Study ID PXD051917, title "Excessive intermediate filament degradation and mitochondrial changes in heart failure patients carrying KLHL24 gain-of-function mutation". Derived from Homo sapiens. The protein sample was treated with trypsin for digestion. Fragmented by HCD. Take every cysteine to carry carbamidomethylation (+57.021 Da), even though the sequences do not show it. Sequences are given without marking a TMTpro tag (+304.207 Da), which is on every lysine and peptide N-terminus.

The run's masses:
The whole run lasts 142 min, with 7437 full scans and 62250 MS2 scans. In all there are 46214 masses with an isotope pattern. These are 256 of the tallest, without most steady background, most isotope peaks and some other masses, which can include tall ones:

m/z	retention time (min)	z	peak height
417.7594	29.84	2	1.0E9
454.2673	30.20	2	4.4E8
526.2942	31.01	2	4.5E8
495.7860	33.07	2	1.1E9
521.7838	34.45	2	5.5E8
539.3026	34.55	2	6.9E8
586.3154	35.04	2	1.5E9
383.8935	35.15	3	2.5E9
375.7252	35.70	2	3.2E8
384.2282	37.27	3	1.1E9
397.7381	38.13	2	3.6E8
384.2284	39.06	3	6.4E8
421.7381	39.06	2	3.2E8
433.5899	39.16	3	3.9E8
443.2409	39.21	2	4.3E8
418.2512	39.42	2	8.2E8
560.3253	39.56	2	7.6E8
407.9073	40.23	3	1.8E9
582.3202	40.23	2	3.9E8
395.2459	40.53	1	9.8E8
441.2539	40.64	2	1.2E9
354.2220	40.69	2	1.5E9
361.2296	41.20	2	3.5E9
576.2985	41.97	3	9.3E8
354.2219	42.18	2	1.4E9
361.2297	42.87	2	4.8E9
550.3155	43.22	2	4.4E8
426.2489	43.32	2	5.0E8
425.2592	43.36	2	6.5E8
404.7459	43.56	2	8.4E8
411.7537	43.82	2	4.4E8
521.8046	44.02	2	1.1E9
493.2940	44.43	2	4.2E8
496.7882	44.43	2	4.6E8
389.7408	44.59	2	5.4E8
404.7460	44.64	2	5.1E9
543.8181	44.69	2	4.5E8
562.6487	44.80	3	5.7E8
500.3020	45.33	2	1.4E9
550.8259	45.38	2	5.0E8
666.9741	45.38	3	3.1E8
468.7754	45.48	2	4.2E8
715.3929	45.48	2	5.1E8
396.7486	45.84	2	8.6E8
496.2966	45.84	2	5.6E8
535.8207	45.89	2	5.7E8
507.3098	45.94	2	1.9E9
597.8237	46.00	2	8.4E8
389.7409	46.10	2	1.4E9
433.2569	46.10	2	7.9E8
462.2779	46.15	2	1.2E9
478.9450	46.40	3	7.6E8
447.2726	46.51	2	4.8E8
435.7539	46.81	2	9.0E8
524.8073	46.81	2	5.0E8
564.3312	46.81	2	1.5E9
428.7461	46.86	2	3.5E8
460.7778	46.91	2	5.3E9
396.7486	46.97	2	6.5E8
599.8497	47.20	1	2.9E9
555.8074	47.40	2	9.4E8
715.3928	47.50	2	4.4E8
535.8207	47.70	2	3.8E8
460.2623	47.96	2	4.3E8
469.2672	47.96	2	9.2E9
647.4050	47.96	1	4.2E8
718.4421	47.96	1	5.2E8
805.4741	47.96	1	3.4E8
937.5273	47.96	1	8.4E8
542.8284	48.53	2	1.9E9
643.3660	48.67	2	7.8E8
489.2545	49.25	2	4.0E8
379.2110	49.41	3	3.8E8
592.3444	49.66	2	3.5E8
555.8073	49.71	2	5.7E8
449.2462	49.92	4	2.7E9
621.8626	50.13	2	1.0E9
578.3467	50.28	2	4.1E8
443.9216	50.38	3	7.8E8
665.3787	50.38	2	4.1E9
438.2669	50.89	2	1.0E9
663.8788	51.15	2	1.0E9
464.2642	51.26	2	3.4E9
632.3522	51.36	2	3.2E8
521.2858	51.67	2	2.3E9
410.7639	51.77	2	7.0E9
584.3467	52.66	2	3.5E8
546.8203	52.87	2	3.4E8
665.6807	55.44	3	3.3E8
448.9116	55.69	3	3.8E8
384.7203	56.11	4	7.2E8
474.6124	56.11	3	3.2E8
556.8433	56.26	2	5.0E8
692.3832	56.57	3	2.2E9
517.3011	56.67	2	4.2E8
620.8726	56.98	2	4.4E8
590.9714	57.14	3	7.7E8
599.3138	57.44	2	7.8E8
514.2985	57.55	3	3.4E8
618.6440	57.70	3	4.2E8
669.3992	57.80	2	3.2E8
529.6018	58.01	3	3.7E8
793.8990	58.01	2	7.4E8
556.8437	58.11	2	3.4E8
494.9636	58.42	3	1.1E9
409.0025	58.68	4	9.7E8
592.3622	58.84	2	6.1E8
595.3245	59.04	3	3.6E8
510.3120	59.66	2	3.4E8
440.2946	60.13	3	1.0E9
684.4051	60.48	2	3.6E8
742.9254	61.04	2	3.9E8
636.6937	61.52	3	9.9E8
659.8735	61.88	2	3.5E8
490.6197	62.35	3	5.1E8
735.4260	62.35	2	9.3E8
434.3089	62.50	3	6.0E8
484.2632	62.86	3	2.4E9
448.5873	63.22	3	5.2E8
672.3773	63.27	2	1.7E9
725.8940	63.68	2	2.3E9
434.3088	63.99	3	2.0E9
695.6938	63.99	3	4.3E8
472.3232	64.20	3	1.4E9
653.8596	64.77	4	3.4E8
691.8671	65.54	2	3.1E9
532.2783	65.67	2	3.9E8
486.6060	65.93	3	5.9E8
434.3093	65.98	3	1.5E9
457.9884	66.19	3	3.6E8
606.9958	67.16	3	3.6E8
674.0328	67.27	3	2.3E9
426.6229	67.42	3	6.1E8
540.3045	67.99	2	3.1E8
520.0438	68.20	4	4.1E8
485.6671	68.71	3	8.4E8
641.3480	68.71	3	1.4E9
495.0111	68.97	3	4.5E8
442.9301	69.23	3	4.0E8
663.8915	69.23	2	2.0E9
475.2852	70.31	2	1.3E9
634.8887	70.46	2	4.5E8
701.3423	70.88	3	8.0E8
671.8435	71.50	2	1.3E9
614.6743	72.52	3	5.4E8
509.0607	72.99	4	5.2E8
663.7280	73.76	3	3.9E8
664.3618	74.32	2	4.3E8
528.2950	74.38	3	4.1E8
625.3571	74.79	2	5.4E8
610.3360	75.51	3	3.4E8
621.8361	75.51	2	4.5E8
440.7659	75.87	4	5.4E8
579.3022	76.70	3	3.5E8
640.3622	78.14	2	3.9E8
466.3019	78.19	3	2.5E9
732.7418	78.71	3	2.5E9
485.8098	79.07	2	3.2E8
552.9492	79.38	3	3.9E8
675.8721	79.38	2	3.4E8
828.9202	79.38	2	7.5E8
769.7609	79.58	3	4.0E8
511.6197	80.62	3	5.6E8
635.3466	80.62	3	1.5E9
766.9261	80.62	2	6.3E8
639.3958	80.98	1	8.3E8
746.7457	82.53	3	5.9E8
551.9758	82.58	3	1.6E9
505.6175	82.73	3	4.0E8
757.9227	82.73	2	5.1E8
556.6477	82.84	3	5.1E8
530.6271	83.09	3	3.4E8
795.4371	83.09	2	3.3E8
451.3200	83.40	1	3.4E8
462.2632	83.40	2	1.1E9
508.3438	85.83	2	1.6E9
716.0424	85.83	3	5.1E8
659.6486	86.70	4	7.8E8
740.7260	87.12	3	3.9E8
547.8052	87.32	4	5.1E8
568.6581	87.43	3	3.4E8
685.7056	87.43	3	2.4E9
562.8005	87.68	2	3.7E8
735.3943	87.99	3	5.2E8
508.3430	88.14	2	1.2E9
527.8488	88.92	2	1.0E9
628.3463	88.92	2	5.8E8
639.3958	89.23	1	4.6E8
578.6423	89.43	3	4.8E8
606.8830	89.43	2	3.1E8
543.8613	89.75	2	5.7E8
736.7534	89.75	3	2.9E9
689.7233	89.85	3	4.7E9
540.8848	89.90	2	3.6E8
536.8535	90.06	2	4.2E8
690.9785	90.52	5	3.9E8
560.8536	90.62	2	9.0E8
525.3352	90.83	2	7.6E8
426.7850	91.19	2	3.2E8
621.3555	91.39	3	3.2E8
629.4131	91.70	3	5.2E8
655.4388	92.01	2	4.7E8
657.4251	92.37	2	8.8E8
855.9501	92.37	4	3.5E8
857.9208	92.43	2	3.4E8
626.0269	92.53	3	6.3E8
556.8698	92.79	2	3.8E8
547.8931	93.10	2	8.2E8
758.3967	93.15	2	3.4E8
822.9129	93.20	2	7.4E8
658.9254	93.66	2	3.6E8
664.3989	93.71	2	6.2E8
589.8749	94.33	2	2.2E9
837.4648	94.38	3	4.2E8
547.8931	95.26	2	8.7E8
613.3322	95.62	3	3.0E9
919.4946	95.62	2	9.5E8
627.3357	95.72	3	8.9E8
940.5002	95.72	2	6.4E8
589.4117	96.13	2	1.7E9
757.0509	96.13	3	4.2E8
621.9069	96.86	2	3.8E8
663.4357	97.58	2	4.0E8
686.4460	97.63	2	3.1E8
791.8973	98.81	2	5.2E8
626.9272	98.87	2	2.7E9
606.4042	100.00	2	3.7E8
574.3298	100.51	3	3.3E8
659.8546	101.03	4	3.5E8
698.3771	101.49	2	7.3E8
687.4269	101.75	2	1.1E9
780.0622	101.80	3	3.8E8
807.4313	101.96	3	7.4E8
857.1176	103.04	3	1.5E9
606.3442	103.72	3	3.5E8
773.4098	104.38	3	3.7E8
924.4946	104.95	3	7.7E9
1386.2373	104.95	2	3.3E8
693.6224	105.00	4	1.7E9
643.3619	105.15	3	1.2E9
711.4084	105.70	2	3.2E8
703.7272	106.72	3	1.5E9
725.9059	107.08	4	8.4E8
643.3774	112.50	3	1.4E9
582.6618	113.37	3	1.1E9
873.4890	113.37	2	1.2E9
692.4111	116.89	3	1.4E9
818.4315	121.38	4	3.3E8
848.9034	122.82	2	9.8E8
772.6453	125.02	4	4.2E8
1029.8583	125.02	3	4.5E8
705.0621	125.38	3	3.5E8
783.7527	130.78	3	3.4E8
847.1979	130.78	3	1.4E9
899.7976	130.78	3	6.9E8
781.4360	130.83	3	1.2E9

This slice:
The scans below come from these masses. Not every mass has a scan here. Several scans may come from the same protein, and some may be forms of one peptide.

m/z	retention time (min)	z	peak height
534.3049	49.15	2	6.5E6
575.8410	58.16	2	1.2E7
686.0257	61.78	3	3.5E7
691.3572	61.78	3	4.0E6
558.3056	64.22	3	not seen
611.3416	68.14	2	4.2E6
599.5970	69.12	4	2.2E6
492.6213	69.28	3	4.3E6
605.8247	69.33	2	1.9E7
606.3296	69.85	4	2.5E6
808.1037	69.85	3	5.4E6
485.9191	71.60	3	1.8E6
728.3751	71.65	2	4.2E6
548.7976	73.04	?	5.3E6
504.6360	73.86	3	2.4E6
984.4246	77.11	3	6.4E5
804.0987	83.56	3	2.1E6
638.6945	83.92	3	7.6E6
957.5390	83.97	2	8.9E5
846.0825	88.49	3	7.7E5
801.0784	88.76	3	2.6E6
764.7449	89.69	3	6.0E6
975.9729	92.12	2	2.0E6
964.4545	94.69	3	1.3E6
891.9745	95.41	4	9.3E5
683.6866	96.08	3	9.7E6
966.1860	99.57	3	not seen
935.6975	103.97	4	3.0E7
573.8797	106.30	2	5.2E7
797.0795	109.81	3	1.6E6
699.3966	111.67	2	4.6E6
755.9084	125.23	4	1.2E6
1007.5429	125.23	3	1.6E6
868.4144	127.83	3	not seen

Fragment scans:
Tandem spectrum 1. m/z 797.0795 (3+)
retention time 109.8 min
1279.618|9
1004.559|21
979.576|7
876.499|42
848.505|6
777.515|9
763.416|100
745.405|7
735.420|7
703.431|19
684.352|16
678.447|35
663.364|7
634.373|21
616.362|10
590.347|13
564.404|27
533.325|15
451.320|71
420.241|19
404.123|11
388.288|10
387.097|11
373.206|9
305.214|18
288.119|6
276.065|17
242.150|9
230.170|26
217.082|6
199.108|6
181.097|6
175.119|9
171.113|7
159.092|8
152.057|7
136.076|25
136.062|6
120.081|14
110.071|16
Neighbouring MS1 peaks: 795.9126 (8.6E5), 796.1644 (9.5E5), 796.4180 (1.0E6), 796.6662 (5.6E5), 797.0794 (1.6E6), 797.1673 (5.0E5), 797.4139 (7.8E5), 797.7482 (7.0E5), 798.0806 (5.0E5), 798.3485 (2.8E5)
Peaks accounted for: 451.32 -> y_1+ +K, 564.40 -> y_2+ +L, 678.45 -> y_3+ +N, 777.52 -> y_4+ +V, 979.58 -> y_6+ +SD, 420.24 -> b_1+ +D, 533.33 -> b_2+ +L, 634.37 -> b_3+ +T, 763.42 -> b_4+ +E, 876.50 -> b_5+ +I, 1004.56 -> b_6+ +Q, 1279.62 -> b_8+ +CD, 616.36 -> b_3-H2O+, 745.41 -> b_4-H2O+, 735.42 -> a_4+, 848.51 -> a_5+, 242.15 -> int IQ, 276.07 -> int CD, 404.12 -> int QCD, 305.21 -> tag ion
First choice: DLTEIQCDMSDVNLK
Match confidence: 99%
Other candidates: n/a

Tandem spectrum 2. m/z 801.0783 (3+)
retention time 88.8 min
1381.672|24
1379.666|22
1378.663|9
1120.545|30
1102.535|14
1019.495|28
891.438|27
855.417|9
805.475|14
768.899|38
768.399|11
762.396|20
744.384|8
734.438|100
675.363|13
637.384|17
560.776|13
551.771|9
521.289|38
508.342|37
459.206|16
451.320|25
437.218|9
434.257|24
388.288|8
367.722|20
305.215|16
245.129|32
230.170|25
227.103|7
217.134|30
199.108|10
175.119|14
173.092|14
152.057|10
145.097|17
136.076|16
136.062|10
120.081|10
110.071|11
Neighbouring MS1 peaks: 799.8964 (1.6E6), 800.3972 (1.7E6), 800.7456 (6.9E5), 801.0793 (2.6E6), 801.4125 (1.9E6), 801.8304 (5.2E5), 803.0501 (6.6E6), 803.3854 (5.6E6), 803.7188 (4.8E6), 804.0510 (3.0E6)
Peaks accounted for: 451.32 -> y_1+ +K, 508.34 -> y_2+ +G, 637.38 -> y_3+ +E, 734.44 -> y_4+ +P, 367.72 -> y_4++, 805.48 -> y_5+ +A, 434.26 -> b_1+ +E, 521.29 -> b_2+ +S, 675.36 -> b_4+ +PG, 762.40 -> b_5+ +S, 891.44 -> b_6+ +E, 1019.50 -> b_7+ +Q, 1120.55 -> b_8+ +T, 855.42 -> y_13-NH3++, 744.38 -> b_5-H2O+, 1102.54 -> b_8-H2O+, 145.10 -> int TA-CO, 173.09 -> int TA, 199.11 -> int TP, 217.13 -> int PF-CO, 227.10 -> int PE, 245.13 -> int PF, 120.08 -> immonium F, 305.22 -> tag ion
First choice: ESPGSEQTPFMTAPEGK
Match confidence: 99%
Other candidates: n/a

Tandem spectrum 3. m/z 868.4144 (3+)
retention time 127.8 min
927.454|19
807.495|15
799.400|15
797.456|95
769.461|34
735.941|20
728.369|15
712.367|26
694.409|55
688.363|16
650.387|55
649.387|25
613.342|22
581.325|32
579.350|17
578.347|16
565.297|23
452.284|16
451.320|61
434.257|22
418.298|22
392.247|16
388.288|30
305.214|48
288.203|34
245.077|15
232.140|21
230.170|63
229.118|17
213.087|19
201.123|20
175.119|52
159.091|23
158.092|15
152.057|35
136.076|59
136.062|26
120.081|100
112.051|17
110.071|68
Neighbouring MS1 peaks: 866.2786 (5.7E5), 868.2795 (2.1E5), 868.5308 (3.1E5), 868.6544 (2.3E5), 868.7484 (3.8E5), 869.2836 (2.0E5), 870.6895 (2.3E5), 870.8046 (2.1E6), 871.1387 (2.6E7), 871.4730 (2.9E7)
Peaks accounted for: 175.12 -> y_1+ +R, 232.14 -> y_2+ +G, 434.26 -> b_1+ +E, 565.30 -> b_2+ +M, 712.37 -> b_3+ +F, 799.40 -> b_4+ +S, 927.45 -> b_5+ +Q, 158.09 -> y_1-NH3+, 613.34 -> y_7-CH4SO+, 728.37 -> y_8-CH4SO+, 120.08 -> immonium F, 305.21 -> tag ion
First choice: EMFSQLADLDDELDGM[+15.9949]GAIGR
Match confidence: 90%
Other candidates: n/a

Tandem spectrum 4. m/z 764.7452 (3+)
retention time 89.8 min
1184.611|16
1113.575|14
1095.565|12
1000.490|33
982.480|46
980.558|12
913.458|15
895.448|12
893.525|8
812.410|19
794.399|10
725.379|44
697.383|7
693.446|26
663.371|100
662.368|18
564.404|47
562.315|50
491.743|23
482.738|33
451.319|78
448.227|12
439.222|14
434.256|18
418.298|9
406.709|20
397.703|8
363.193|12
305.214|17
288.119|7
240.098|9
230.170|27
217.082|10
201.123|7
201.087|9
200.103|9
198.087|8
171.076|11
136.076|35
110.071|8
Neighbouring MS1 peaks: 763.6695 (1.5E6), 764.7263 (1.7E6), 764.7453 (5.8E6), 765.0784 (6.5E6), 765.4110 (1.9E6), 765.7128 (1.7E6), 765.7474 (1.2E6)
Peaks accounted for: 451.32 -> y_1+ +K, 564.40 -> y_2+ +L, 693.45 -> y_3+ +E, 893.53 -> y_5+ +EA, 980.56 -> y_6+ +S, 434.26 -> b_1+ +E, 562.32 -> b_2+ +Q, 725.38 -> b_3+ +Y, 812.41 -> b_4+ +S, 913.46 -> b_5+ +T, 1000.49 -> b_6+ +S, 1113.58 -> b_7+ +L, 1184.61 -> b_8+ +A, 794.40 -> b_4-H2O+, 895.45 -> b_5-H2O+, 982.48 -> b_6-H2O+, 1095.57 -> b_7-H2O+, 697.38 -> a_3+, 200.10 -> int AQ, 201.09 -> int EA, 201.12 -> int SL, 217.08 -> int SE, 288.12 -> int SEA, 136.08 -> immonium Y, 305.21 -> tag ion
First choice: EQYSTSLAQSEAELK
Match confidence: 99%
Other candidates: n/a

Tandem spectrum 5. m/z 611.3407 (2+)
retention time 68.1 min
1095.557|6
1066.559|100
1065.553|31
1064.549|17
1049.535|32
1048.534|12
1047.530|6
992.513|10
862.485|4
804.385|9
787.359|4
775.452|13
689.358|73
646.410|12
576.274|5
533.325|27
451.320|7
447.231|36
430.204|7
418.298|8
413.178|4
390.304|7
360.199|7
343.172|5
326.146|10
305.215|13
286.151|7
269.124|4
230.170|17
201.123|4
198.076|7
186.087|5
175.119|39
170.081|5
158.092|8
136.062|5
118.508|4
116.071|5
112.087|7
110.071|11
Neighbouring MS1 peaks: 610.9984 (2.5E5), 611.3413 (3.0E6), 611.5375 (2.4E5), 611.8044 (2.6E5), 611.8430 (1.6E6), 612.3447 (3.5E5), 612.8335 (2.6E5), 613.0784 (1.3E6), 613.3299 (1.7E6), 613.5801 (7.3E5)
Peaks accounted for: 175.12 -> y_1+ +R, 360.20 -> y_3+ +GQ, 447.23 -> y_4+ +S, 576.27 -> y_5+ +E, 689.36 -> y_6+ +I, 804.39 -> y_7+ +D, 418.30 -> b_1+ +I, 533.33 -> b_2+ +D, 646.41 -> b_3+ +I, 775.45 -> b_4+ +E, 862.49 -> b_5+ +S, 158.09 -> y_1-NH3+, 286.15 -> y_2-NH3+, 343.17 -> y_3-NH3+, 430.20 -> y_4-NH3+, 787.36 -> y_7-NH3+, 390.30 -> a_1+, 186.09 -> int GQ, 112.09 -> immonium R-NH3, 305.22 -> tag ion
First choice: IDIESGQR
Match confidence: 99%
Other candidates: n/a

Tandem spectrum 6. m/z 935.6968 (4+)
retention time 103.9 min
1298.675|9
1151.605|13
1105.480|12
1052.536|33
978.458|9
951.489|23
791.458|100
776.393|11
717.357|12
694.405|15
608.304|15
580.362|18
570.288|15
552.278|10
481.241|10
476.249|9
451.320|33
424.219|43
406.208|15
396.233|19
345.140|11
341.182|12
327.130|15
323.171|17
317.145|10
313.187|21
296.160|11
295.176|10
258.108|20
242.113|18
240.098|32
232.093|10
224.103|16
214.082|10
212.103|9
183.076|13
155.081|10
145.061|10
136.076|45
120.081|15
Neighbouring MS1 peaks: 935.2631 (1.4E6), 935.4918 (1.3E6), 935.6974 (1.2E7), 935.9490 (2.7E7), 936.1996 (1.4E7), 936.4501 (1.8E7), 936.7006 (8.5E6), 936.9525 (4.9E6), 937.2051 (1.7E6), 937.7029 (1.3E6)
Peaks accounted for: none made
First choice: no reliable match

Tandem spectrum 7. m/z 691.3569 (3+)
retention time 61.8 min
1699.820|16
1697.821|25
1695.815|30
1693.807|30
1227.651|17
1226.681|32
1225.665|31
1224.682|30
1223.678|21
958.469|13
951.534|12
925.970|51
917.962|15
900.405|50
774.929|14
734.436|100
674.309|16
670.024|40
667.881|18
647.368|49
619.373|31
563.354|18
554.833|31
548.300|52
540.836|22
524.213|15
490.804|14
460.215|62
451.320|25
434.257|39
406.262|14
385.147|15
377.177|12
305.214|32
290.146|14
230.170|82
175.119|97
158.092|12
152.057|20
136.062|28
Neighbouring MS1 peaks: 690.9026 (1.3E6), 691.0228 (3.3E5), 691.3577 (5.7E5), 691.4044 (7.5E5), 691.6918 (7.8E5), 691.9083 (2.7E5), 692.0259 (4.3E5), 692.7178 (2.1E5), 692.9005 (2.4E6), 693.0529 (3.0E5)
Peaks accounted for: 175.12 -> y_1+ +R, 290.15 -> y_2+ +D, 377.18 -> y_3+ +S, 524.21 -> y_4+ +M[+15.9949], 434.26 -> b_1+ +E, 490.80 -> b_3++ +KN, 554.83 -> b_4++ +Q, 667.88 -> b_6++ +PE, 774.93 -> b_8++ +VD, 158.09 -> y_1-NH3+, 460.22 -> y_4-CH4SO+, 674.31 -> y_6-CH4SO+, 900.41 -> y_8-CH4SO+, 406.26 -> a_1+, 670.02 -> parent-CH4SO+++, 305.21 -> tag ion
First choice: EKNQPEVDM[+15.9949]SDR
Match confidence: 98%
Other candidates: n/a

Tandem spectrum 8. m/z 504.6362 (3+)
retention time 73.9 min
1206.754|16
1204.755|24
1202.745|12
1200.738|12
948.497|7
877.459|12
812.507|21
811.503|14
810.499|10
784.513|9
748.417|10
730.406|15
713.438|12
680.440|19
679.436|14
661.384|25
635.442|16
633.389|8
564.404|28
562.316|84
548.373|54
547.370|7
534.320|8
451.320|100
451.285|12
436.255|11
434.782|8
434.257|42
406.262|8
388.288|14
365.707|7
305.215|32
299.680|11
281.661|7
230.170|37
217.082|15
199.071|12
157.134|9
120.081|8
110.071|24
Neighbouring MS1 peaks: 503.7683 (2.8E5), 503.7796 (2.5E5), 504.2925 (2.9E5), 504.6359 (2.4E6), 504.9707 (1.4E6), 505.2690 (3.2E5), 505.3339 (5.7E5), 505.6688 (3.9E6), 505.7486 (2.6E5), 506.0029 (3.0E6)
Peaks accounted for: 451.32 -> y_1+ +K, 564.40 -> y_2+ +I, 635.44 -> y_3+ +A, 434.26 -> b_1+ +E, 562.32 -> b_2+ +Q, 661.38 -> b_3+ +V, 748.42 -> b_4+ +S, 877.46 -> b_5+ +E, 948.50 -> b_6+ +A, 730.41 -> b_4-H2O+, 406.26 -> a_1+, 534.32 -> a_2+, 633.39 -> a_3+, 199.07 -> int SE-H2O, 217.08 -> int SE, 305.22 -> tag ion
First choice: EQVSEAIK
Match confidence: 99%
Other candidates: n/a

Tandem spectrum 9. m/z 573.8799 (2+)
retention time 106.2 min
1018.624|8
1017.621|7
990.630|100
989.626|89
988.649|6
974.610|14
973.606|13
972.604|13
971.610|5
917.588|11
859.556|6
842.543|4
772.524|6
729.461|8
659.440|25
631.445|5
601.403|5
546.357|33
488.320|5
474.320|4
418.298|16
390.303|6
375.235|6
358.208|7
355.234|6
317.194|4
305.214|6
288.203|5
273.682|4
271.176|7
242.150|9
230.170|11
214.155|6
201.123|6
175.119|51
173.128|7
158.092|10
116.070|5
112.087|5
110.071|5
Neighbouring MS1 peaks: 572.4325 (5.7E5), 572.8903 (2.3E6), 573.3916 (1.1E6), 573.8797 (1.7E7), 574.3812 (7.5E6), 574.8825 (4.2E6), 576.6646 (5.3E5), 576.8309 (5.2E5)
Peaks accounted for: 175.12 -> y_1+ +R, 288.20 -> y_2+ +L, 375.24 -> y_3+ +S, 488.32 -> y_4+ +L, 601.40 -> y_5+ +I, 729.46 -> y_6+ +Q, 418.30 -> b_1+ +L, 546.36 -> b_2+ +Q, 659.44 -> b_3+ +I, 772.52 -> b_4+ +L, 859.56 -> b_5+ +S, 158.09 -> y_1-NH3+, 271.18 -> y_2-NH3+, 358.21 -> y_3-NH3+, 390.30 -> a_1+, 631.45 -> a_3+, 355.23 -> int QIL, 112.09 -> immonium R-NH3, 305.21 -> tag ion
First choice: LQILSLR
Match confidence: 99%
Other candidates: n/a

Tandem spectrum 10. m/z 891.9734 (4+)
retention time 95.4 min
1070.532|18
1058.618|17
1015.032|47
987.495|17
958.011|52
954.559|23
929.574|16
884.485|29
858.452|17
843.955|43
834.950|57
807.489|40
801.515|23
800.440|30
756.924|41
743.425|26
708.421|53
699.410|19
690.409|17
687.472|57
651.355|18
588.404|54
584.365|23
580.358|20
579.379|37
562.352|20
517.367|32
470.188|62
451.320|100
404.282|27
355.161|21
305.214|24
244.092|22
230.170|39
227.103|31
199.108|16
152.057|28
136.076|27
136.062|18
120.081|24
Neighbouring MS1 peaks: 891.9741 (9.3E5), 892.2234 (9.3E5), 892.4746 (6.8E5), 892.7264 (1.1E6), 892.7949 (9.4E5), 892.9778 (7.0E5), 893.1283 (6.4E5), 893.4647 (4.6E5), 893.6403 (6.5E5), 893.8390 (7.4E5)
Peaks accounted for: 451.32 -> y_1+ +K, 579.38 -> y_2+ +Q, 708.42 -> y_3+ +E, 807.49 -> y_4+ +V, 954.56 -> y_5+ +F, 584.37 -> b_5++, 699.41 -> b_7++ +TE, 756.92 -> b_8++ +D, 800.44 -> b_9++ +S, 843.96 -> b_10++ +S, 958.01 -> b_12++ +VE, 1015.03 -> b_13++ +N, 562.35 -> y_2-NH3+, 690.41 -> y_3-H2O+, 834.95 -> b_10-H2O++, 884.49 -> b_11-H2O++, 199.11 -> int PE-CO, 227.10 -> int PE, 244.09 -> int EN, 355.16 -> int PEQ, 470.19 -> int ENPE, 120.08 -> immonium F, 305.21 -> tag ion
First choice: KTTVETEDSSVENPEQDLFVEQK
Match confidence: 99%
Other candidates: n/a
Probably co-isolated: VLAVNQENEQLM[+15.9949]EDYEK [z=3] - 517.37 -> b_2+, 580.36 -> y_2+, 588.40 -> b_3+, 687.47 -> b_4+, 743.43 -> y_3+, 801.52 -> b_5+, 858.45 -> y_4+, 929.57 -> b_6+, 987.50 -> y_5+, 1058.62 -> b_7+

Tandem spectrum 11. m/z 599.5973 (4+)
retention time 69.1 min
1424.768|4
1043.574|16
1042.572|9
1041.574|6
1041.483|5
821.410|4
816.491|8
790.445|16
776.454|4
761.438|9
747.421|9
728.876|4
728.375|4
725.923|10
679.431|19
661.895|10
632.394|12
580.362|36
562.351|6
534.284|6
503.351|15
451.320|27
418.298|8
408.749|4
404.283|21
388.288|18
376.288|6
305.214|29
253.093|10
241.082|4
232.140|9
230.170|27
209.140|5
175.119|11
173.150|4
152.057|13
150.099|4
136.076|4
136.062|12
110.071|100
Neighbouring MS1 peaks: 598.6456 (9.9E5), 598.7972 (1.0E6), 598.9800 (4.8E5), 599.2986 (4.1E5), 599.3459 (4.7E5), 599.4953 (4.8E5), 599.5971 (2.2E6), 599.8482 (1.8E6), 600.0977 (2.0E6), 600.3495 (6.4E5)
Peaks accounted for: 451.32 -> y_1+ +K, 580.36 -> y_2+ +E, 679.43 -> y_3+ +V, 816.49 -> y_4+ +H, 408.75 -> y_4++, 404.28 -> b_1+ +V, 503.35 -> b_2+ +V, 632.39 -> b_3+ +E, 761.44 -> b_4+ +E, 661.90 -> b_6++ +EK, 725.92 -> b_7++ +Q, 790.45 -> b_8++ +E, 562.35 -> y_2-H2O+, 376.29 -> a_1+, 110.07 -> immonium H, 305.21 -> tag ion
First choice: VVEEEKQEHVEK
Match confidence: 99%
Other candidates: n/a

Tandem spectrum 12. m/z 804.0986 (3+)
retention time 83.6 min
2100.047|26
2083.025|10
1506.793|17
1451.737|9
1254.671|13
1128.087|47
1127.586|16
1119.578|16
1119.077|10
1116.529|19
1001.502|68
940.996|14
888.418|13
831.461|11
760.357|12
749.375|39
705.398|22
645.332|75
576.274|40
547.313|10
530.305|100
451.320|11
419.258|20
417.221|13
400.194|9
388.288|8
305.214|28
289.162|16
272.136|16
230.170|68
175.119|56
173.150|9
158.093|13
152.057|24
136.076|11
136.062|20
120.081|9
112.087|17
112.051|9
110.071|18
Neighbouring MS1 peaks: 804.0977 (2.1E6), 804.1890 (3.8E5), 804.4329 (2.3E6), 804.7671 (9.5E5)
Peaks accounted for: 175.12 -> y_1+ +R, 289.16 -> y_2+ +N, 417.22 -> y_3+ +Q, 530.31 -> y_4+ +I, 645.33 -> y_5+ +D, 760.36 -> y_6+ +D, 888.42 -> y_7+ +Q, 1001.50 -> y_8+ +L, 1116.53 -> y_9+ +D, 831.46 -> y_11++ +LK, 419.26 -> b_1+ +N, 547.31 -> b_2+ +Q, 749.38 -> b_4+ +SD, 705.40 -> b_7++ +LKD, 941.00 -> b_11++, 158.09 -> y_1-NH3+, 272.14 -> y_2-NH3+, 400.19 -> y_3-NH3+, 112.09 -> immonium R-NH3, 305.21 -> tag ion
First choice: NQSDLKDLQDDIQNR
Match confidence: 99%
Other candidates: n/a

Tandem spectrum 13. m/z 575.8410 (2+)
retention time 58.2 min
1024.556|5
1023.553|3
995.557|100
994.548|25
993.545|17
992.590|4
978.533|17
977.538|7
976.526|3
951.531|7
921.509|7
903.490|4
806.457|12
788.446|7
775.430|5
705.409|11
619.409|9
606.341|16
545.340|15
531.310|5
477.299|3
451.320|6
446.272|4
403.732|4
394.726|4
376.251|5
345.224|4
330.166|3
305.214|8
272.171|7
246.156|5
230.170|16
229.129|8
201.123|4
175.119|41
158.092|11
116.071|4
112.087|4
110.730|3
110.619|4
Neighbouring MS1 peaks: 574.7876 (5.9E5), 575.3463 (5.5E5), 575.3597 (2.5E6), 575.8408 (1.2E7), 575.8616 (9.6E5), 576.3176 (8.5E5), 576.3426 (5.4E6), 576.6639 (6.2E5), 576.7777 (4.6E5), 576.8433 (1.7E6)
Peaks accounted for: 175.12 -> y_1+ +R, 246.16 -> y_2+ +A, 345.22 -> y_3+ +V, 446.27 -> y_4+ +T, 545.34 -> y_5+ +V, 775.43 -> y_7+ +TE, 376.25 -> b_1+ +A, 477.30 -> b_2+ +T, 606.34 -> b_3+ +E, 705.41 -> b_4+ +V, 806.46 -> b_5+ +T, 158.09 -> y_1-NH3+, 229.13 -> y_2-NH3+, 788.45 -> b_5-H2O+, 330.17 -> int TEV, 112.09 -> immonium R-NH3, 305.21 -> tag ion
First choice: ATEVTVAR
Match confidence: 99%
Other candidates: n/a

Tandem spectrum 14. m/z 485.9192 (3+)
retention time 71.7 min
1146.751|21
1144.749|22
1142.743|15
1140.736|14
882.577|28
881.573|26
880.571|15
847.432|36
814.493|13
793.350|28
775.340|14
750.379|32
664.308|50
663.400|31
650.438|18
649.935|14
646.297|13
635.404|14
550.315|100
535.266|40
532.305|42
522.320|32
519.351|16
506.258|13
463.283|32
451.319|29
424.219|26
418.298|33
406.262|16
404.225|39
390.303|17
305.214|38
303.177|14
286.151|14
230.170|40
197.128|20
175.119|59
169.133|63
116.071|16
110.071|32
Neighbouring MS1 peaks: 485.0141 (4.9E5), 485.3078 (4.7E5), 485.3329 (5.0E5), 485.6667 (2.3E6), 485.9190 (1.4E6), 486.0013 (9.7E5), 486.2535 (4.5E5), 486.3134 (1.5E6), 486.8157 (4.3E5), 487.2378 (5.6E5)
Peaks accounted for: 175.12 -> y_1+ +R, 303.18 -> y_2+ +Q, 404.23 -> y_3+ +T, 535.27 -> y_4+ +M, 664.31 -> y_5+ +E, 793.35 -> y_6+ +E, 406.26 -> b_1+ +T, 463.28 -> b_2+ +G, 550.32 -> b_3+ +S, 663.40 -> b_4+ +L, 286.15 -> y_2-NH3+, 646.30 -> y_5-H2O+, 775.34 -> y_6-H2O+, 532.31 -> b_3-H2O+, 522.32 -> a_3+, 635.40 -> a_4+, 305.21 -> tag ion
First choice: TGSLEEMTQR
Match confidence: 99%
Other candidates: n/a

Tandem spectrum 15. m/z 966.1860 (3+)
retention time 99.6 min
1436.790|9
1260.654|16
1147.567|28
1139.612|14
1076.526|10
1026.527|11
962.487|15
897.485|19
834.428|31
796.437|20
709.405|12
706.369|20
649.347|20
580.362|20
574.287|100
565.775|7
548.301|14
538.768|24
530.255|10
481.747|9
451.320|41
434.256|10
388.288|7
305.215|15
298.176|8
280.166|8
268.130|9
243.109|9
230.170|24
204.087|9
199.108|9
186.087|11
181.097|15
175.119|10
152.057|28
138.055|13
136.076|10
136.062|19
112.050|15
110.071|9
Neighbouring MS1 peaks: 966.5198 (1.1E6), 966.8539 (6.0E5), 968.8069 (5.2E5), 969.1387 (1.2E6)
Peaks accounted for: 451.32 -> y_1+ +K, 580.36 -> y_2+ +E, 709.41 -> y_3+ +E, 796.44 -> y_4+ +S, 897.49 -> y_5+ +T, 1026.53 -> y_6+ +E, 1139.61 -> y_7+ +L, 1436.79 -> y_10+ +PTV, 434.26 -> b_1+ +E, 548.30 -> b_2+ +N, 649.35 -> b_3+ +T, 706.37 -> b_4+ +G, 834.43 -> b_5+ +Q, 962.49 -> b_6+ +Q, 1076.53 -> b_7+ +N, 1147.57 -> b_8+ +A, 1260.65 -> b_9+ +I, 181.10 -> int PT-H2O, 186.09 -> int GQ, 199.11 -> int PT, 243.11 -> int QN, 280.17 -> int ISP-H2O, 298.18 -> int ISP, 305.22 -> tag ion
First choice: ENTGQQNAIISPTVLETSEEK
Match confidence: 99%
Other candidates: n/a

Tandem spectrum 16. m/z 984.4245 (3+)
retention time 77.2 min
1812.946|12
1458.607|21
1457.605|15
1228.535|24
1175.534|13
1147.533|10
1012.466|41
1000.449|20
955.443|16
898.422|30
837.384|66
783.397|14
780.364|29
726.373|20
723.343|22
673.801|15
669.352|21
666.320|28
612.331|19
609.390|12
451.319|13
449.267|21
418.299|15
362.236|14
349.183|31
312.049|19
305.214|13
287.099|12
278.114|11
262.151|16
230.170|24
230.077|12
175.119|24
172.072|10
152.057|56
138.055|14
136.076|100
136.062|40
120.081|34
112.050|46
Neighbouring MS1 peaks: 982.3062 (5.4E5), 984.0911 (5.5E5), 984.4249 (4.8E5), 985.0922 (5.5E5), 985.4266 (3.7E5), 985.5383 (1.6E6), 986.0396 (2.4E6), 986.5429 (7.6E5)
Peaks accounted for: 175.12 -> y_1+ +R, 262.15 -> y_2+ +S, 349.18 -> y_3+ +S, 666.32 -> y_6+ +PGY, 723.34 -> y_7+ +G, 780.36 -> y_8+ +G, 837.38 -> y_9+ +G, 1000.45 -> y_10+ +Y, 1228.54 -> y_13+ +GGN, 1457.61 -> y_16+ +GGD, 362.24 -> b_1+ +G, 449.27 -> b_2+ +S, 612.33 -> b_3+ +Y, 669.35 -> b_4+ +G, 726.37 -> b_5+ +G, 783.40 -> b_6+ +G, 898.42 -> b_7+ +D, 955.44 -> b_8+ +G, 1012.47 -> b_9+ +G, 1175.53 -> b_10+ +Y, 1147.53 -> a_10+, 172.07 -> int NG, 230.08 -> int GGD, 278.11 -> int YN, 287.10 -> int GGGD, 120.08 -> immonium F, 136.08 -> immonium Y, 305.21 -> tag ion, 1458.61 -> y_16+ isotope
First choice: GSYGGGDGGYNGFGGDGGNYGGGPGYSSR selected as M+1
Match confidence: 99%
Other candidates: n/a

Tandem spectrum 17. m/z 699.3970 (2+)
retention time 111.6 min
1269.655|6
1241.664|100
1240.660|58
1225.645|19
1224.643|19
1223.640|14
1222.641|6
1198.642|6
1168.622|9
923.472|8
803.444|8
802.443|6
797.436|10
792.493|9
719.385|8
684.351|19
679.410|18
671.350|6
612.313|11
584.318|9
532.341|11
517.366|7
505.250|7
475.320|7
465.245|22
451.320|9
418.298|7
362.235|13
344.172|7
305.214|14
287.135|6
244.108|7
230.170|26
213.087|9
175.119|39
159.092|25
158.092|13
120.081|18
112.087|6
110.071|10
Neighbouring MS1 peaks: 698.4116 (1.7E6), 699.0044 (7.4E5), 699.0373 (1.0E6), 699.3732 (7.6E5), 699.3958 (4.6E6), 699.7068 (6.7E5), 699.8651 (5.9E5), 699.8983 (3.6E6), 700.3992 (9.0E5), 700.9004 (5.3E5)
Peaks accounted for: 175.12 -> y_1+ +R, 505.25 -> y_4+ +SGW, 719.39 -> y_6+ +LT, 923.47 -> y_8+ +GF, 362.24 -> b_1+ +G, 475.32 -> b_2+ +I, 532.34 -> b_3+ +G, 679.41 -> b_4+ +F, 792.49 -> b_5+ +L, 158.09 -> y_1-NH3+, 344.17 -> y_2-NH3+, 112.09 -> immonium R-NH3, 120.08 -> immonium F, 159.09 -> immonium W, 305.21 -> tag ion
First choice: GIGFLTSGWR
Match confidence: 99%
Other candidates: n/a

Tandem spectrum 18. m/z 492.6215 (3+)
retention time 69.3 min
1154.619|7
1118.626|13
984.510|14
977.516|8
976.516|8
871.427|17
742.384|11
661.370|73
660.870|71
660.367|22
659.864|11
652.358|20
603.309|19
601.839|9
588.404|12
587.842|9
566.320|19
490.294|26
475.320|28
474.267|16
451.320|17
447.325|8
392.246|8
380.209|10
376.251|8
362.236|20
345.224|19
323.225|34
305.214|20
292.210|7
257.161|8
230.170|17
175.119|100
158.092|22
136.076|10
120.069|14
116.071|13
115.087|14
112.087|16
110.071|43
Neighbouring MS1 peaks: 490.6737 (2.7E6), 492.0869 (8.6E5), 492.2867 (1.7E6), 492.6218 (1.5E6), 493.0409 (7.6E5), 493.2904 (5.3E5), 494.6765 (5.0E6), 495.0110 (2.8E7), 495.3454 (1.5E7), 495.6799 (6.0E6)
Peaks accounted for: 175.12 -> y_1+ +R, 345.22 -> y_3+ +AV, 474.27 -> y_4+ +E, 603.31 -> y_5+ +E, 380.21 -> y_6++ +R, 362.24 -> b_1+ +G, 475.32 -> b_2+ +L, 588.40 -> b_3+ +L, 566.32 -> b_7++, 601.84 -> b_8++ +A, 158.09 -> y_1-NH3+, 257.16 -> y_2-NH3+, 742.38 -> y_6-NH3+, 871.43 -> y_7-NH3+, 984.51 -> y_8-NH3+, 447.33 -> a_2+, 112.09 -> immonium R-NH3, 305.21 -> tag ion
First choice: GLLEREEAVR
Match confidence: 99%
Other candidates: n/a

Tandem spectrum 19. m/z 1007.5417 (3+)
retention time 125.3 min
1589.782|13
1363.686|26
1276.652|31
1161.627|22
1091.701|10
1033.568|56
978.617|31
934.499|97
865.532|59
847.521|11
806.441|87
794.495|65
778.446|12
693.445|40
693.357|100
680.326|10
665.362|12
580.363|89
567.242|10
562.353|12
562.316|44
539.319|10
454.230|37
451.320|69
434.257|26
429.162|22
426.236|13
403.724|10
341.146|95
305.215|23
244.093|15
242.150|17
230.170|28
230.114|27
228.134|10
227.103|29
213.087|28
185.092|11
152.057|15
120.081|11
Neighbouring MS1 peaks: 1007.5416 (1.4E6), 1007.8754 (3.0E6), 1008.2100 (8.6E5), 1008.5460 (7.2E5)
Peaks accounted for: 451.32 -> y_1+ +K, 580.36 -> y_2+ +E, 693.45 -> y_3+ +L, 794.50 -> y_4+ +T, 865.53 -> y_5+ +A, 978.62 -> y_6+ +L, 1091.70 -> y_7+ +L, 434.26 -> b_1+ +E, 562.32 -> b_2+ +Q, 693.36 -> b_3+ +M, 806.44 -> b_4+ +I, 934.50 -> b_5+ +Q, 1033.57 -> b_6+ +V, 1161.63 -> b_7+ +Q, 1276.65 -> b_8+ +D, 1363.69 -> b_9+ +S, 1589.78 -> b_11+ +PE, 562.35 -> y_2-H2O+, 847.52 -> y_5-H2O+, 665.36 -> a_3+, 778.45 -> a_4+, 185.09 -> int SP, 213.09 -> int PD, 227.10 -> int PE, 228.13 -> int QV, 242.15 -> int IQ, 244.09 -> int QD, 341.15 -> int PDQ, 429.16 -> int DSPE, 454.23 -> int PDQL, 567.24 -> int PEPDQ, 680.33 -> int PEPDQL, 305.22 -> tag ion
First choice: EQMIQVQDSPEPDQLLATLEK
Match confidence: 99%
Other candidates: n/a

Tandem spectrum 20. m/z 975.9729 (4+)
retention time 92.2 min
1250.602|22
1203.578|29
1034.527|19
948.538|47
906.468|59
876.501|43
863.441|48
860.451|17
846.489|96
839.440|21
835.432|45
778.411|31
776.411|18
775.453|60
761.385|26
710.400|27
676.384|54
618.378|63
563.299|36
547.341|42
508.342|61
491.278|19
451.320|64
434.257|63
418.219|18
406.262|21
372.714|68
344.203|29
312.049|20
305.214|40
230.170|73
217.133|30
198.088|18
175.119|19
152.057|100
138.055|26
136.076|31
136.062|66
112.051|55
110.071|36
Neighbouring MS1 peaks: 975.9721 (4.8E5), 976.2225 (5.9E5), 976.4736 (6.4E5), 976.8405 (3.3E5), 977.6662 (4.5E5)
Peaks accounted for: 451.32 -> y_1+ +K, 508.34 -> y_2+ +G, 710.40 -> y_4+ +SD, 839.44 -> y_5+ +E, 1203.58 -> y_18++, 434.26 -> b_1+ +E, 547.34 -> b_2+ +I, 618.38 -> b_3+ +A, 778.41 -> b_4+ +C, 835.43 -> b_5+ +G, 906.47 -> b_6+ +A, 1034.53 -> b_7+ +Q, 1250.60 -> b_9+ +SE, 406.26 -> a_1+, 110.07 -> immonium H, 136.08 -> immonium Y, 305.21 -> tag ion
First choice: EIACGAQSEPFPCMTPRPEGLHYQESDGK selected as M+1
Match confidence: 90%
Other candidates: n/a

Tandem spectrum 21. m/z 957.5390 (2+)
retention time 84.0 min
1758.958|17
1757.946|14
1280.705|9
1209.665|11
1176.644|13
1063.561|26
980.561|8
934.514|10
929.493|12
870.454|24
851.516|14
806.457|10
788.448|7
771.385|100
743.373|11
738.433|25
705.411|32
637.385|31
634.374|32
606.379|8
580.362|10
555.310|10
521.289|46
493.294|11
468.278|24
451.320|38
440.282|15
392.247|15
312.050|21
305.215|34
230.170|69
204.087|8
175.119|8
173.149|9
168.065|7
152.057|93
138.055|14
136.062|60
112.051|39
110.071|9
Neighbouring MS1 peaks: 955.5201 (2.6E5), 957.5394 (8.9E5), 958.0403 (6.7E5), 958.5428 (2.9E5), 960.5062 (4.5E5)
Peaks accounted for: 451.32 -> y_1+ +K, 580.36 -> y_2+ +E, 637.39 -> y_3+ +G, 738.43 -> y_4+ +T, 851.52 -> y_5+ +L, 980.56 -> y_6+ +E, 1209.67 -> y_8+ +TQ, 1280.71 -> y_9+ +A, 392.25 -> b_1+ +S, 521.29 -> b_2+ +E, 634.37 -> b_3+ +I, 705.41 -> b_4+ +A, 806.46 -> b_5+ +T, 934.51 -> b_6+ +Q, 1063.56 -> b_7+ +E, 1176.64 -> b_8+ +L, 788.45 -> b_5-H2O+, 493.29 -> a_2+, 606.38 -> a_3+, 305.22 -> tag ion
First choice: SEIATQELTGEK
Match confidence: 99%
Other candidates: n/a

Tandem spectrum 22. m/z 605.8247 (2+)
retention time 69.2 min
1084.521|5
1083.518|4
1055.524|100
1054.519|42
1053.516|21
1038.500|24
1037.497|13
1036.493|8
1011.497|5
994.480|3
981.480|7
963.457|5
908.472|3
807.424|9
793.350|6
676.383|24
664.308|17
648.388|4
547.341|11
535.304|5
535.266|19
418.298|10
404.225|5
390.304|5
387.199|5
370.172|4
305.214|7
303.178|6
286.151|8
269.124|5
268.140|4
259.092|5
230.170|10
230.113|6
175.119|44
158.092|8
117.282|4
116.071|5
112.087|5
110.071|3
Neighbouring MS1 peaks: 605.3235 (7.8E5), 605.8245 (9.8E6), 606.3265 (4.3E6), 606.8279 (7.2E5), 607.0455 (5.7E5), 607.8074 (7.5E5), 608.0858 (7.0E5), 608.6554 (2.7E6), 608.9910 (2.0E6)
Relative to scan 14, this peptide measures about 245.10 Da lighter. Recurring here: that scan's y_1+, y_2+, y_3+, y_4+, y_5+ and y_6+. Shifted by that mass: scan 14's b_4+ to 418.30 (b_1+ here).
Peaks accounted for: 175.12 -> y_1+ +R, 303.18 -> y_2+ +Q, 404.23 -> y_3+ +T, 535.27 -> y_4+ +M, 664.31 -> y_5+ +E, 793.35 -> y_6+ +E, 418.30 -> b_1+ +L, 547.34 -> b_2+ +E, 676.38 -> b_3+ +E, 807.42 -> b_4+ +M, 908.47 -> b_5+ +T, 158.09 -> y_1-NH3+, 286.15 -> y_2-NH3+, 387.20 -> y_3-NH3+, 390.30 -> a_1+, 648.39 -> a_3+, 112.09 -> immonium R-NH3, 305.21 -> tag ion
First choice: LEEMTQR
Match confidence: 99%
Other candidates: n/a

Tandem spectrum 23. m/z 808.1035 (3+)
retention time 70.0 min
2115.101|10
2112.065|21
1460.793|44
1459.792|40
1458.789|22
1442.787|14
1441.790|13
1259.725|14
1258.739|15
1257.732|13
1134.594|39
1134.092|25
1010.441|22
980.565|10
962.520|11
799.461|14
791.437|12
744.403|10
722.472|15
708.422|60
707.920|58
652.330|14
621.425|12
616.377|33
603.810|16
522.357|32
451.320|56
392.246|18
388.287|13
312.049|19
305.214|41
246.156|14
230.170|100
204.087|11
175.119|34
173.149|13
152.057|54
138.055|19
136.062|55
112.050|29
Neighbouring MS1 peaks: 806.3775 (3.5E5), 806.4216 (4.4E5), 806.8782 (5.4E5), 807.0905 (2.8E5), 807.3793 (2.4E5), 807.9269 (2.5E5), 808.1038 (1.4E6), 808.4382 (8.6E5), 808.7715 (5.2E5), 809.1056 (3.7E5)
Peaks accounted for: 451.32 -> y_1+ +K, 522.36 -> y_2+ +A, 621.43 -> y_3+ +V, 722.47 -> y_4+ +T, 980.57 -> y_6+ +EE, 392.25 -> b_1+ +S, 652.33 -> b_3+ +ME, 1010.44 -> b_6+ +NED, 305.21 -> tag ion
First choice: SMENEDKEETVAK
Match confidence: 99%
Other candidates: n/a

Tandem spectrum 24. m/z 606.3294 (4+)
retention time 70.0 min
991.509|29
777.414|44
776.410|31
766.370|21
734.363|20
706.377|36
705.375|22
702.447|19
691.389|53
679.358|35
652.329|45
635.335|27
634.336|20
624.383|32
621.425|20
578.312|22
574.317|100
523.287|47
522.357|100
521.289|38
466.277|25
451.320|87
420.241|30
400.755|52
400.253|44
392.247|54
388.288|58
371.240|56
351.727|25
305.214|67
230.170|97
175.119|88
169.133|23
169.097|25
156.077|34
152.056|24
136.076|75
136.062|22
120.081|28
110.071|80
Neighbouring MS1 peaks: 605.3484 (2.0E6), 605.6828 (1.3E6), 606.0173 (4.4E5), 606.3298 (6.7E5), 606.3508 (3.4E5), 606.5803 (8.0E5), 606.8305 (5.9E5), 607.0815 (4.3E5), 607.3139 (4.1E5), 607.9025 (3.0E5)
Same neutral mass as scan 23, in a different charge state and at about the same time. Shared peaks include scan 23's b_1+, b_3+, y_1+, y_2+ and y_3+.
Peaks accounted for: 451.32 -> y_1+ +K, 522.36 -> y_2+ +A, 621.43 -> y_3+ +V, 392.25 -> b_1+ +S, 523.29 -> b_2+ +M, 652.33 -> b_3+ +E, 766.37 -> b_4+ +N, 305.21 -> tag ion
First choice: SMENEDKEETVAK
Match confidence: 99%
Other candidates: n/a

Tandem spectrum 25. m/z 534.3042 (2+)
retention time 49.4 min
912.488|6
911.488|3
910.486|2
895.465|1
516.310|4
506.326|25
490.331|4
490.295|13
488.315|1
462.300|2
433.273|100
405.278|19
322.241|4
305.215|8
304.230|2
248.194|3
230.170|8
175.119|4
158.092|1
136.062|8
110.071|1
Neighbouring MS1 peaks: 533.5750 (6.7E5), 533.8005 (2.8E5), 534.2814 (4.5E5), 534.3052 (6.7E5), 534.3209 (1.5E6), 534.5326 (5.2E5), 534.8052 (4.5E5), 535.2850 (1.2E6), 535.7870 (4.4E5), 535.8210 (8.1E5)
Peaks accounted for: 175.12 -> y_1+ +R, 158.09 -> y_1-NH3+, 305.22 -> tag ion
First choice: SSLEATR
Match confidence: 60%
Other candidates: other 40%

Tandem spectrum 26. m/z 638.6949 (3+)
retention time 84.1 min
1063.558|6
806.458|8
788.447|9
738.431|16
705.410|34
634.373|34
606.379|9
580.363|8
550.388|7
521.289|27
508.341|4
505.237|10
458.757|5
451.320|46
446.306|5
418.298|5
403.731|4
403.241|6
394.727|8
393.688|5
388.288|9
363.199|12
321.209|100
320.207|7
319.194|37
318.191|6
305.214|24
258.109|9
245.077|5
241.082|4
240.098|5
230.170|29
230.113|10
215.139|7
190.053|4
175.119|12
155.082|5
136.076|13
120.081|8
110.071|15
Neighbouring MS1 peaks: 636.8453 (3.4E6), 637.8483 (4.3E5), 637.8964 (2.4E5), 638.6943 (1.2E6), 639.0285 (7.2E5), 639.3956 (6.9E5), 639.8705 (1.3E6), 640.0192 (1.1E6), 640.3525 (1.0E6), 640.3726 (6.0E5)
The same neutral mass as scan 21, in a different charge state and at about the same time. Shared peaks include scan 21's b_2+, b_3+, b_4+, b_5+, b_7+, y_1+, y_2+ and y_4+.
Peaks accounted for: 451.32 -> y_1+ +K, 580.36 -> y_2+ +E, 319.19 -> y_3++ +G, 738.43 -> y_4+ +T, 521.29 -> b_2+ +SE, 634.37 -> b_3+ +I, 705.41 -> b_4+ +A, 806.46 -> b_5+ +T, 1063.56 -> b_7+ +QE, 788.45 -> b_5-H2O+, 606.38 -> a_3+, 215.14 -> int LT, 230.11 -> int TQ, 240.10 -> int QE-H2O, 258.11 -> int QE, 305.21 -> tag ion
First choice: SEIATQELTGEK
Match confidence: 99%
Other candidates: n/a

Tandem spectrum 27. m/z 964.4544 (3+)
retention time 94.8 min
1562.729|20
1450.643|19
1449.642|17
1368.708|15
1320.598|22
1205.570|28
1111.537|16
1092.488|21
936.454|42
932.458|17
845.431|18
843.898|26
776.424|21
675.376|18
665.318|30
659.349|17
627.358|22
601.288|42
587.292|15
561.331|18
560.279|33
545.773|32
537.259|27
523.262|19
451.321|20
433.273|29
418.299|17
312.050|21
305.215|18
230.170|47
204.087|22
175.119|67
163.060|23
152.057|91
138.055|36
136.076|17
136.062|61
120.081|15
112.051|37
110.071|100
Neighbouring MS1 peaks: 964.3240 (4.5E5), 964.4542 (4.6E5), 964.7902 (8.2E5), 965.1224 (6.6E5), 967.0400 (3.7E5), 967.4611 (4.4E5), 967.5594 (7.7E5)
Peaks accounted for: 175.12 -> y_1+ +R, 560.28 -> y_5+, 659.35 -> y_6+ +V, 845.43 -> y_7+ +W, 932.46 -> y_8+ +S, 1092.49 -> y_9+ +C, 1205.57 -> y_10+ +L, 1320.60 -> y_11+ +D, 1449.64 -> y_12+ +E, 1562.73 -> y_13+ +L, 433.27 -> b_1+ +Q, 561.33 -> b_2+ +Q, 675.38 -> b_3+ +N, 776.42 -> b_4+ +T, 936.45 -> b_5+ +C, 537.26 -> b_6++ +H, 601.29 -> b_7++ +Q, 665.32 -> b_8++ +Q, 843.90 -> b_11++ +LED, 110.07 -> immonium H, 305.22 -> tag ion, 1450.64 -> y_12+ isotope
First choice: QQNTCHQQLEDLCSWVGQAER
Match confidence: 99%
Other candidates: n/a

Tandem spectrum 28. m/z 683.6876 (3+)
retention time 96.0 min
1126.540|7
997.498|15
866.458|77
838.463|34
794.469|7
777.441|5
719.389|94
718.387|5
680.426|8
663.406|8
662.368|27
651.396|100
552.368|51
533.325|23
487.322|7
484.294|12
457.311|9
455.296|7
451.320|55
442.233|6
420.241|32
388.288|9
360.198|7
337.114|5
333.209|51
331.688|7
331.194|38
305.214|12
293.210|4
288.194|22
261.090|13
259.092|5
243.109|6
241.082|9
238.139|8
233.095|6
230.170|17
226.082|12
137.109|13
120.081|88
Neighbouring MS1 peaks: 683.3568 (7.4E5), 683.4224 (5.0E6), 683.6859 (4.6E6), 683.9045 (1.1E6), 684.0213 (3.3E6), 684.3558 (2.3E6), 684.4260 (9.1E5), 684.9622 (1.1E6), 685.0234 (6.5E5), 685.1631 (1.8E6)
Peaks accounted for: 451.32 -> y_1+ +K, 552.37 -> y_2+ +T, 680.43 -> y_3+ +Q, 794.47 -> y_4+ +N, 420.24 -> b_1+ +D, 533.33 -> b_2+ +I, 662.37 -> b_3+ +E, 719.39 -> b_4+ +G, 866.46 -> b_5+ +F, 997.50 -> b_6+ +M, 1126.54 -> b_7+ +E, 663.41 -> y_3-NH3+, 777.44 -> y_4-NH3+, 838.46 -> a_5+, 233.10 -> int ME-CO, 241.08 -> int EE-H2O, 243.11 -> int NQ, 259.09 -> int EE, 261.09 -> int ME, 120.08 -> immonium F, 305.21 -> tag ion
First choice: DIEGFMEENQTK
Match confidence: 99%
Other candidates: n/a

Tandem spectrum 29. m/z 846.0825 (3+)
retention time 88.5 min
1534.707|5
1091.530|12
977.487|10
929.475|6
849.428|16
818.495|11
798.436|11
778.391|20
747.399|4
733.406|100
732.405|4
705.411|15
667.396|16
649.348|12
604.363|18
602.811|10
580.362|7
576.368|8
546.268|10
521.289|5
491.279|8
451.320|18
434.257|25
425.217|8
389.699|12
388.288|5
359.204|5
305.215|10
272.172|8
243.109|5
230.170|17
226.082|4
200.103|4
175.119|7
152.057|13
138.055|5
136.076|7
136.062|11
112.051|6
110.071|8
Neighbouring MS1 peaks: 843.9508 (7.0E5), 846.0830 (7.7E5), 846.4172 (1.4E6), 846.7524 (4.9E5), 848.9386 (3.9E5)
Peaks accounted for: 451.32 -> y_1+ +K, 580.36 -> y_2+ +E, 667.40 -> y_3+ +S, 798.44 -> y_4+ +M, 929.48 -> y_5+ +M, 434.26 -> b_1+ +E, 521.29 -> b_2+ +S, 649.35 -> b_3+ +Q, 778.39 -> b_4+ +E, 849.43 -> b_5+ +A, 977.49 -> b_6+ +Q, 1091.53 -> b_7+ +N, 305.22 -> tag ion
First choice: ESQEAQNIAGGSMMMSEK
Match confidence: 99%
Other candidates: n/a

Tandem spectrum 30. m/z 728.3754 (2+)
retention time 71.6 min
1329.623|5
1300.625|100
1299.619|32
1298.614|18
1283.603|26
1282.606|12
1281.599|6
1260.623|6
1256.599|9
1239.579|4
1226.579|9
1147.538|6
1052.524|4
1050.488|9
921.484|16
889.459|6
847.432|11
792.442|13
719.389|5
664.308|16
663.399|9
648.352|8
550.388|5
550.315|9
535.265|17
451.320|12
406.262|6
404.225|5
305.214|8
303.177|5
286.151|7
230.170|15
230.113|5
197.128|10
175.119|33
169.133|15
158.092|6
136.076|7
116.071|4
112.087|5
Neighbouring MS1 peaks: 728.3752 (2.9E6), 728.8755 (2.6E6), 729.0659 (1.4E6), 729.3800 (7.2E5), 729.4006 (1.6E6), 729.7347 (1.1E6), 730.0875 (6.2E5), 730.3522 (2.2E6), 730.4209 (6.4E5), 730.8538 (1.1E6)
The same neutral mass as scan 14, at another charge and at about the same time. The peaks in common include scan 14's b_1+, b_3+, b_4+, y_1+, y_2+, y_3+, y_4+ and y_5+.
Peaks accounted for: 175.12 -> y_1+ +R, 303.18 -> y_2+ +Q, 404.23 -> y_3+ +T, 535.27 -> y_4+ +M, 664.31 -> y_5+ +E, 1050.49 -> y_9+, 406.26 -> b_1+ +T, 550.32 -> b_3+ +GS, 663.40 -> b_4+ +L, 792.44 -> b_5+ +E, 921.48 -> b_6+ +E, 1052.52 -> b_7+ +M, 158.09 -> y_1-NH3+, 286.15 -> y_2-NH3+, 112.09 -> immonium R-NH3, 305.21 -> tag ion
First choice: TGSLEEMTQR
Match confidence: 99%
Other candidates: n/a

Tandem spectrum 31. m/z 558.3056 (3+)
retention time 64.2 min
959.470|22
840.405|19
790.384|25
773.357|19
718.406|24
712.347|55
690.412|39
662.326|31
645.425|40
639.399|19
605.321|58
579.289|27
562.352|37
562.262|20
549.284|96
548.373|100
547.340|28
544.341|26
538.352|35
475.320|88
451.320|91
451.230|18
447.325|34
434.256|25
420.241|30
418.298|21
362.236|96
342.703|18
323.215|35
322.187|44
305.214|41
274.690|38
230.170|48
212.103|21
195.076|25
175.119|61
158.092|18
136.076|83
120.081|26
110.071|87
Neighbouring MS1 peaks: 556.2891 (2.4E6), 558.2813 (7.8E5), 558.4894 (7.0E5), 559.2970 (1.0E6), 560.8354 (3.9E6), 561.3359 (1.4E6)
Peaks accounted for: 451.32 -> y_1+ +K, 548.37 -> y_2+ +P, 274.69 -> y_2++, 645.43 -> y_3+ +P, 323.22 -> y_3++, 420.24 -> b_1+ +D, 549.28 -> b_2+ +E, 712.35 -> b_3+ +Y, 840.41 -> b_4+ +Q, 136.08 -> immonium Y, 305.21 -> tag ion
First choice: DEYQTSPPK
Match confidence: 99%
Other candidates: n/a

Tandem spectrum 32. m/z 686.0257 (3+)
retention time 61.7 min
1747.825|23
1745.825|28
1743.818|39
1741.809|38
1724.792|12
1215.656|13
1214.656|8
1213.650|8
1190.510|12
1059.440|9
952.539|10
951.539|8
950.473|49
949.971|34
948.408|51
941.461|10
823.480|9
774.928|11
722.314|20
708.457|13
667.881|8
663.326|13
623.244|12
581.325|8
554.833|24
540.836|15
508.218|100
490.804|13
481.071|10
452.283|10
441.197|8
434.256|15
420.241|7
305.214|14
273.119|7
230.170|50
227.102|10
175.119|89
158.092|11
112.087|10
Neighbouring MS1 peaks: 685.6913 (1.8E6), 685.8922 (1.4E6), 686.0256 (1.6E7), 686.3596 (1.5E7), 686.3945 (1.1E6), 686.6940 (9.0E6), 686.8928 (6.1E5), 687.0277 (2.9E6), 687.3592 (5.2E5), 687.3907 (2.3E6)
Relative to scan 7, the neutral mass is about 15.99 Da lighter. Recurring here: scan 7's b_1+, b_3++, b_4++, b_6++, b_8++ and y_1+. Moved by the same mass: that scan's y_4+ to 508.22.
Peaks accounted for: 175.12 -> y_1+ +R, 508.22 -> y_4+ +MSD, 623.24 -> y_5+ +D, 722.31 -> y_6+ +V, 948.41 -> y_8+ +PE, 1190.51 -> y_10+ +NQ, 434.26 -> b_1+ +E, 490.80 -> b_3++ +KN, 554.83 -> b_4++ +Q, 667.88 -> b_6++ +PE, 774.93 -> b_8++ +VD, 158.09 -> y_1-NH3+, 273.12 -> y_2-NH3+, 1059.44 -> y_9-NH3+, 227.10 -> int PE, 441.20 -> int PEVD, 112.09 -> immonium R-NH3, 305.21 -> tag ion
First choice: EKNQPEVDMSDR
Match confidence: 99%
Other candidates: n/a

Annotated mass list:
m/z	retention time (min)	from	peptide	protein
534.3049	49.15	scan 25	SSLEATR (uncertain)	MACF1, if the peptide is right
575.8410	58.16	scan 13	ATEVTVAR	MACF1
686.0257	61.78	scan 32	EKNQPEVDMSDR	RSU1
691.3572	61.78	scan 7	EKNQPEVDM[+15.9949]SDR	RSU1
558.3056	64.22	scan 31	DEYQTSPPK	MACF1
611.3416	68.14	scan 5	IDIESGQR	MACF1
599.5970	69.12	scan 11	VVEEEKQEHVEK	MACF1
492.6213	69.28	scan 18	GLLEREEAVR	MACF1
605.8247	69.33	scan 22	LEEMTQR	MACF1 (or a close relative)
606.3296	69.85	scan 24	SMENEDKEETVAK	MACF1
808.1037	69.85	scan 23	SMENEDKEETVAK	MACF1
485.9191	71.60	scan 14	TGSLEEMTQR	MACF1
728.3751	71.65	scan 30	TGSLEEMTQR	MACF1
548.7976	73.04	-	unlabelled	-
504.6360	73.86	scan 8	EQVSEAIK	MACF1
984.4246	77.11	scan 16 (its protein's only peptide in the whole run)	GSYGGGDGGYNGFGGDGGNYGGGPGYSSR selected as M+1	HNRNPA3 (rests on one peptide)
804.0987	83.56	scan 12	NQSDLKDLQDDIQNR	MACF1
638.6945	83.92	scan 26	SEIATQELTGEK	MACF1
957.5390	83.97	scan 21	SEIATQELTGEK	MACF1
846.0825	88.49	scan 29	ESQEAQNIAGGSMMMSEK	MACF1
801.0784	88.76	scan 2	ESPGSEQTPFMTAPEGK	MACF1
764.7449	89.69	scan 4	EQYSTSLAQSEAELK	MACF1
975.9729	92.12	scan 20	EIACGAQSEPFPCMTPRPEGLHYQESDGK selected as M+1	MACF1
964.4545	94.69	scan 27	QQNTCHQQLEDLCSWVGQAER	MACF1
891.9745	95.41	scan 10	KTTVETEDSSVENPEQDLFVEQK	MACF1
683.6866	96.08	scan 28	DIEGFMEENQTK	MACF1
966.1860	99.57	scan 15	ENTGQQNAIISPTVLETSEEK	MACF1
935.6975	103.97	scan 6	unlabelled	-
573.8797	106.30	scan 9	LQILSLR	RSU1
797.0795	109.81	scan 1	DLTEIQCDMSDVNLK	MACF1
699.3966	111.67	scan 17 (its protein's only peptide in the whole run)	GIGFLTSGWR	MRPL41 (rests on one peptide)
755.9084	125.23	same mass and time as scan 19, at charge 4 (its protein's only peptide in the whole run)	EQMIQVQDSPEPDQLLATLEK	PPP6R1 (rests on one peptide)
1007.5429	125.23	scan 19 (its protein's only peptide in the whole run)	EQMIQVQDSPEPDQLLATLEK	PPP6R1 (rests on one peptide)
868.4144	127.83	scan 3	EMFSQLADLDDELDGM[+15.9949]GAIGR	MACF1

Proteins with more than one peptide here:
- Scans 1, 2, 3, 4, 5, 8, 10, 11, 12, 13, 14, 15, 18, 20, 21, 22, 23, 24, 26, 27, 28, 29, 30 and 31: 21 peptides of Microtubule-actin cross-linking factor 1, isoforms 1/2/3/4/5 (MACF1, Q9UPN3). These scans cover residues 1035-1047, 1419-1430, 1479-1486, 2001-2009, 2069-2091, 2247-2264, 2492-2501, 2643-2650, 3097-3125, 3232-3243, 3288-3308, 3330-3346, 3615-3635, 3655-3669, 3679-3690, 3861-3875, 4431-4445, 4561-4568, 5007-5016 and 5135-5155 of its 7388 residues. 1 of the peptides could also come from a close relative. Scan 25 may belong here too.
- Scans 7, 9 and 32: 2 peptides of Ras suppressor protein 1 (RSU1, Q15404). These scans cover residues 14-25 and 159-165 of its 277 residues.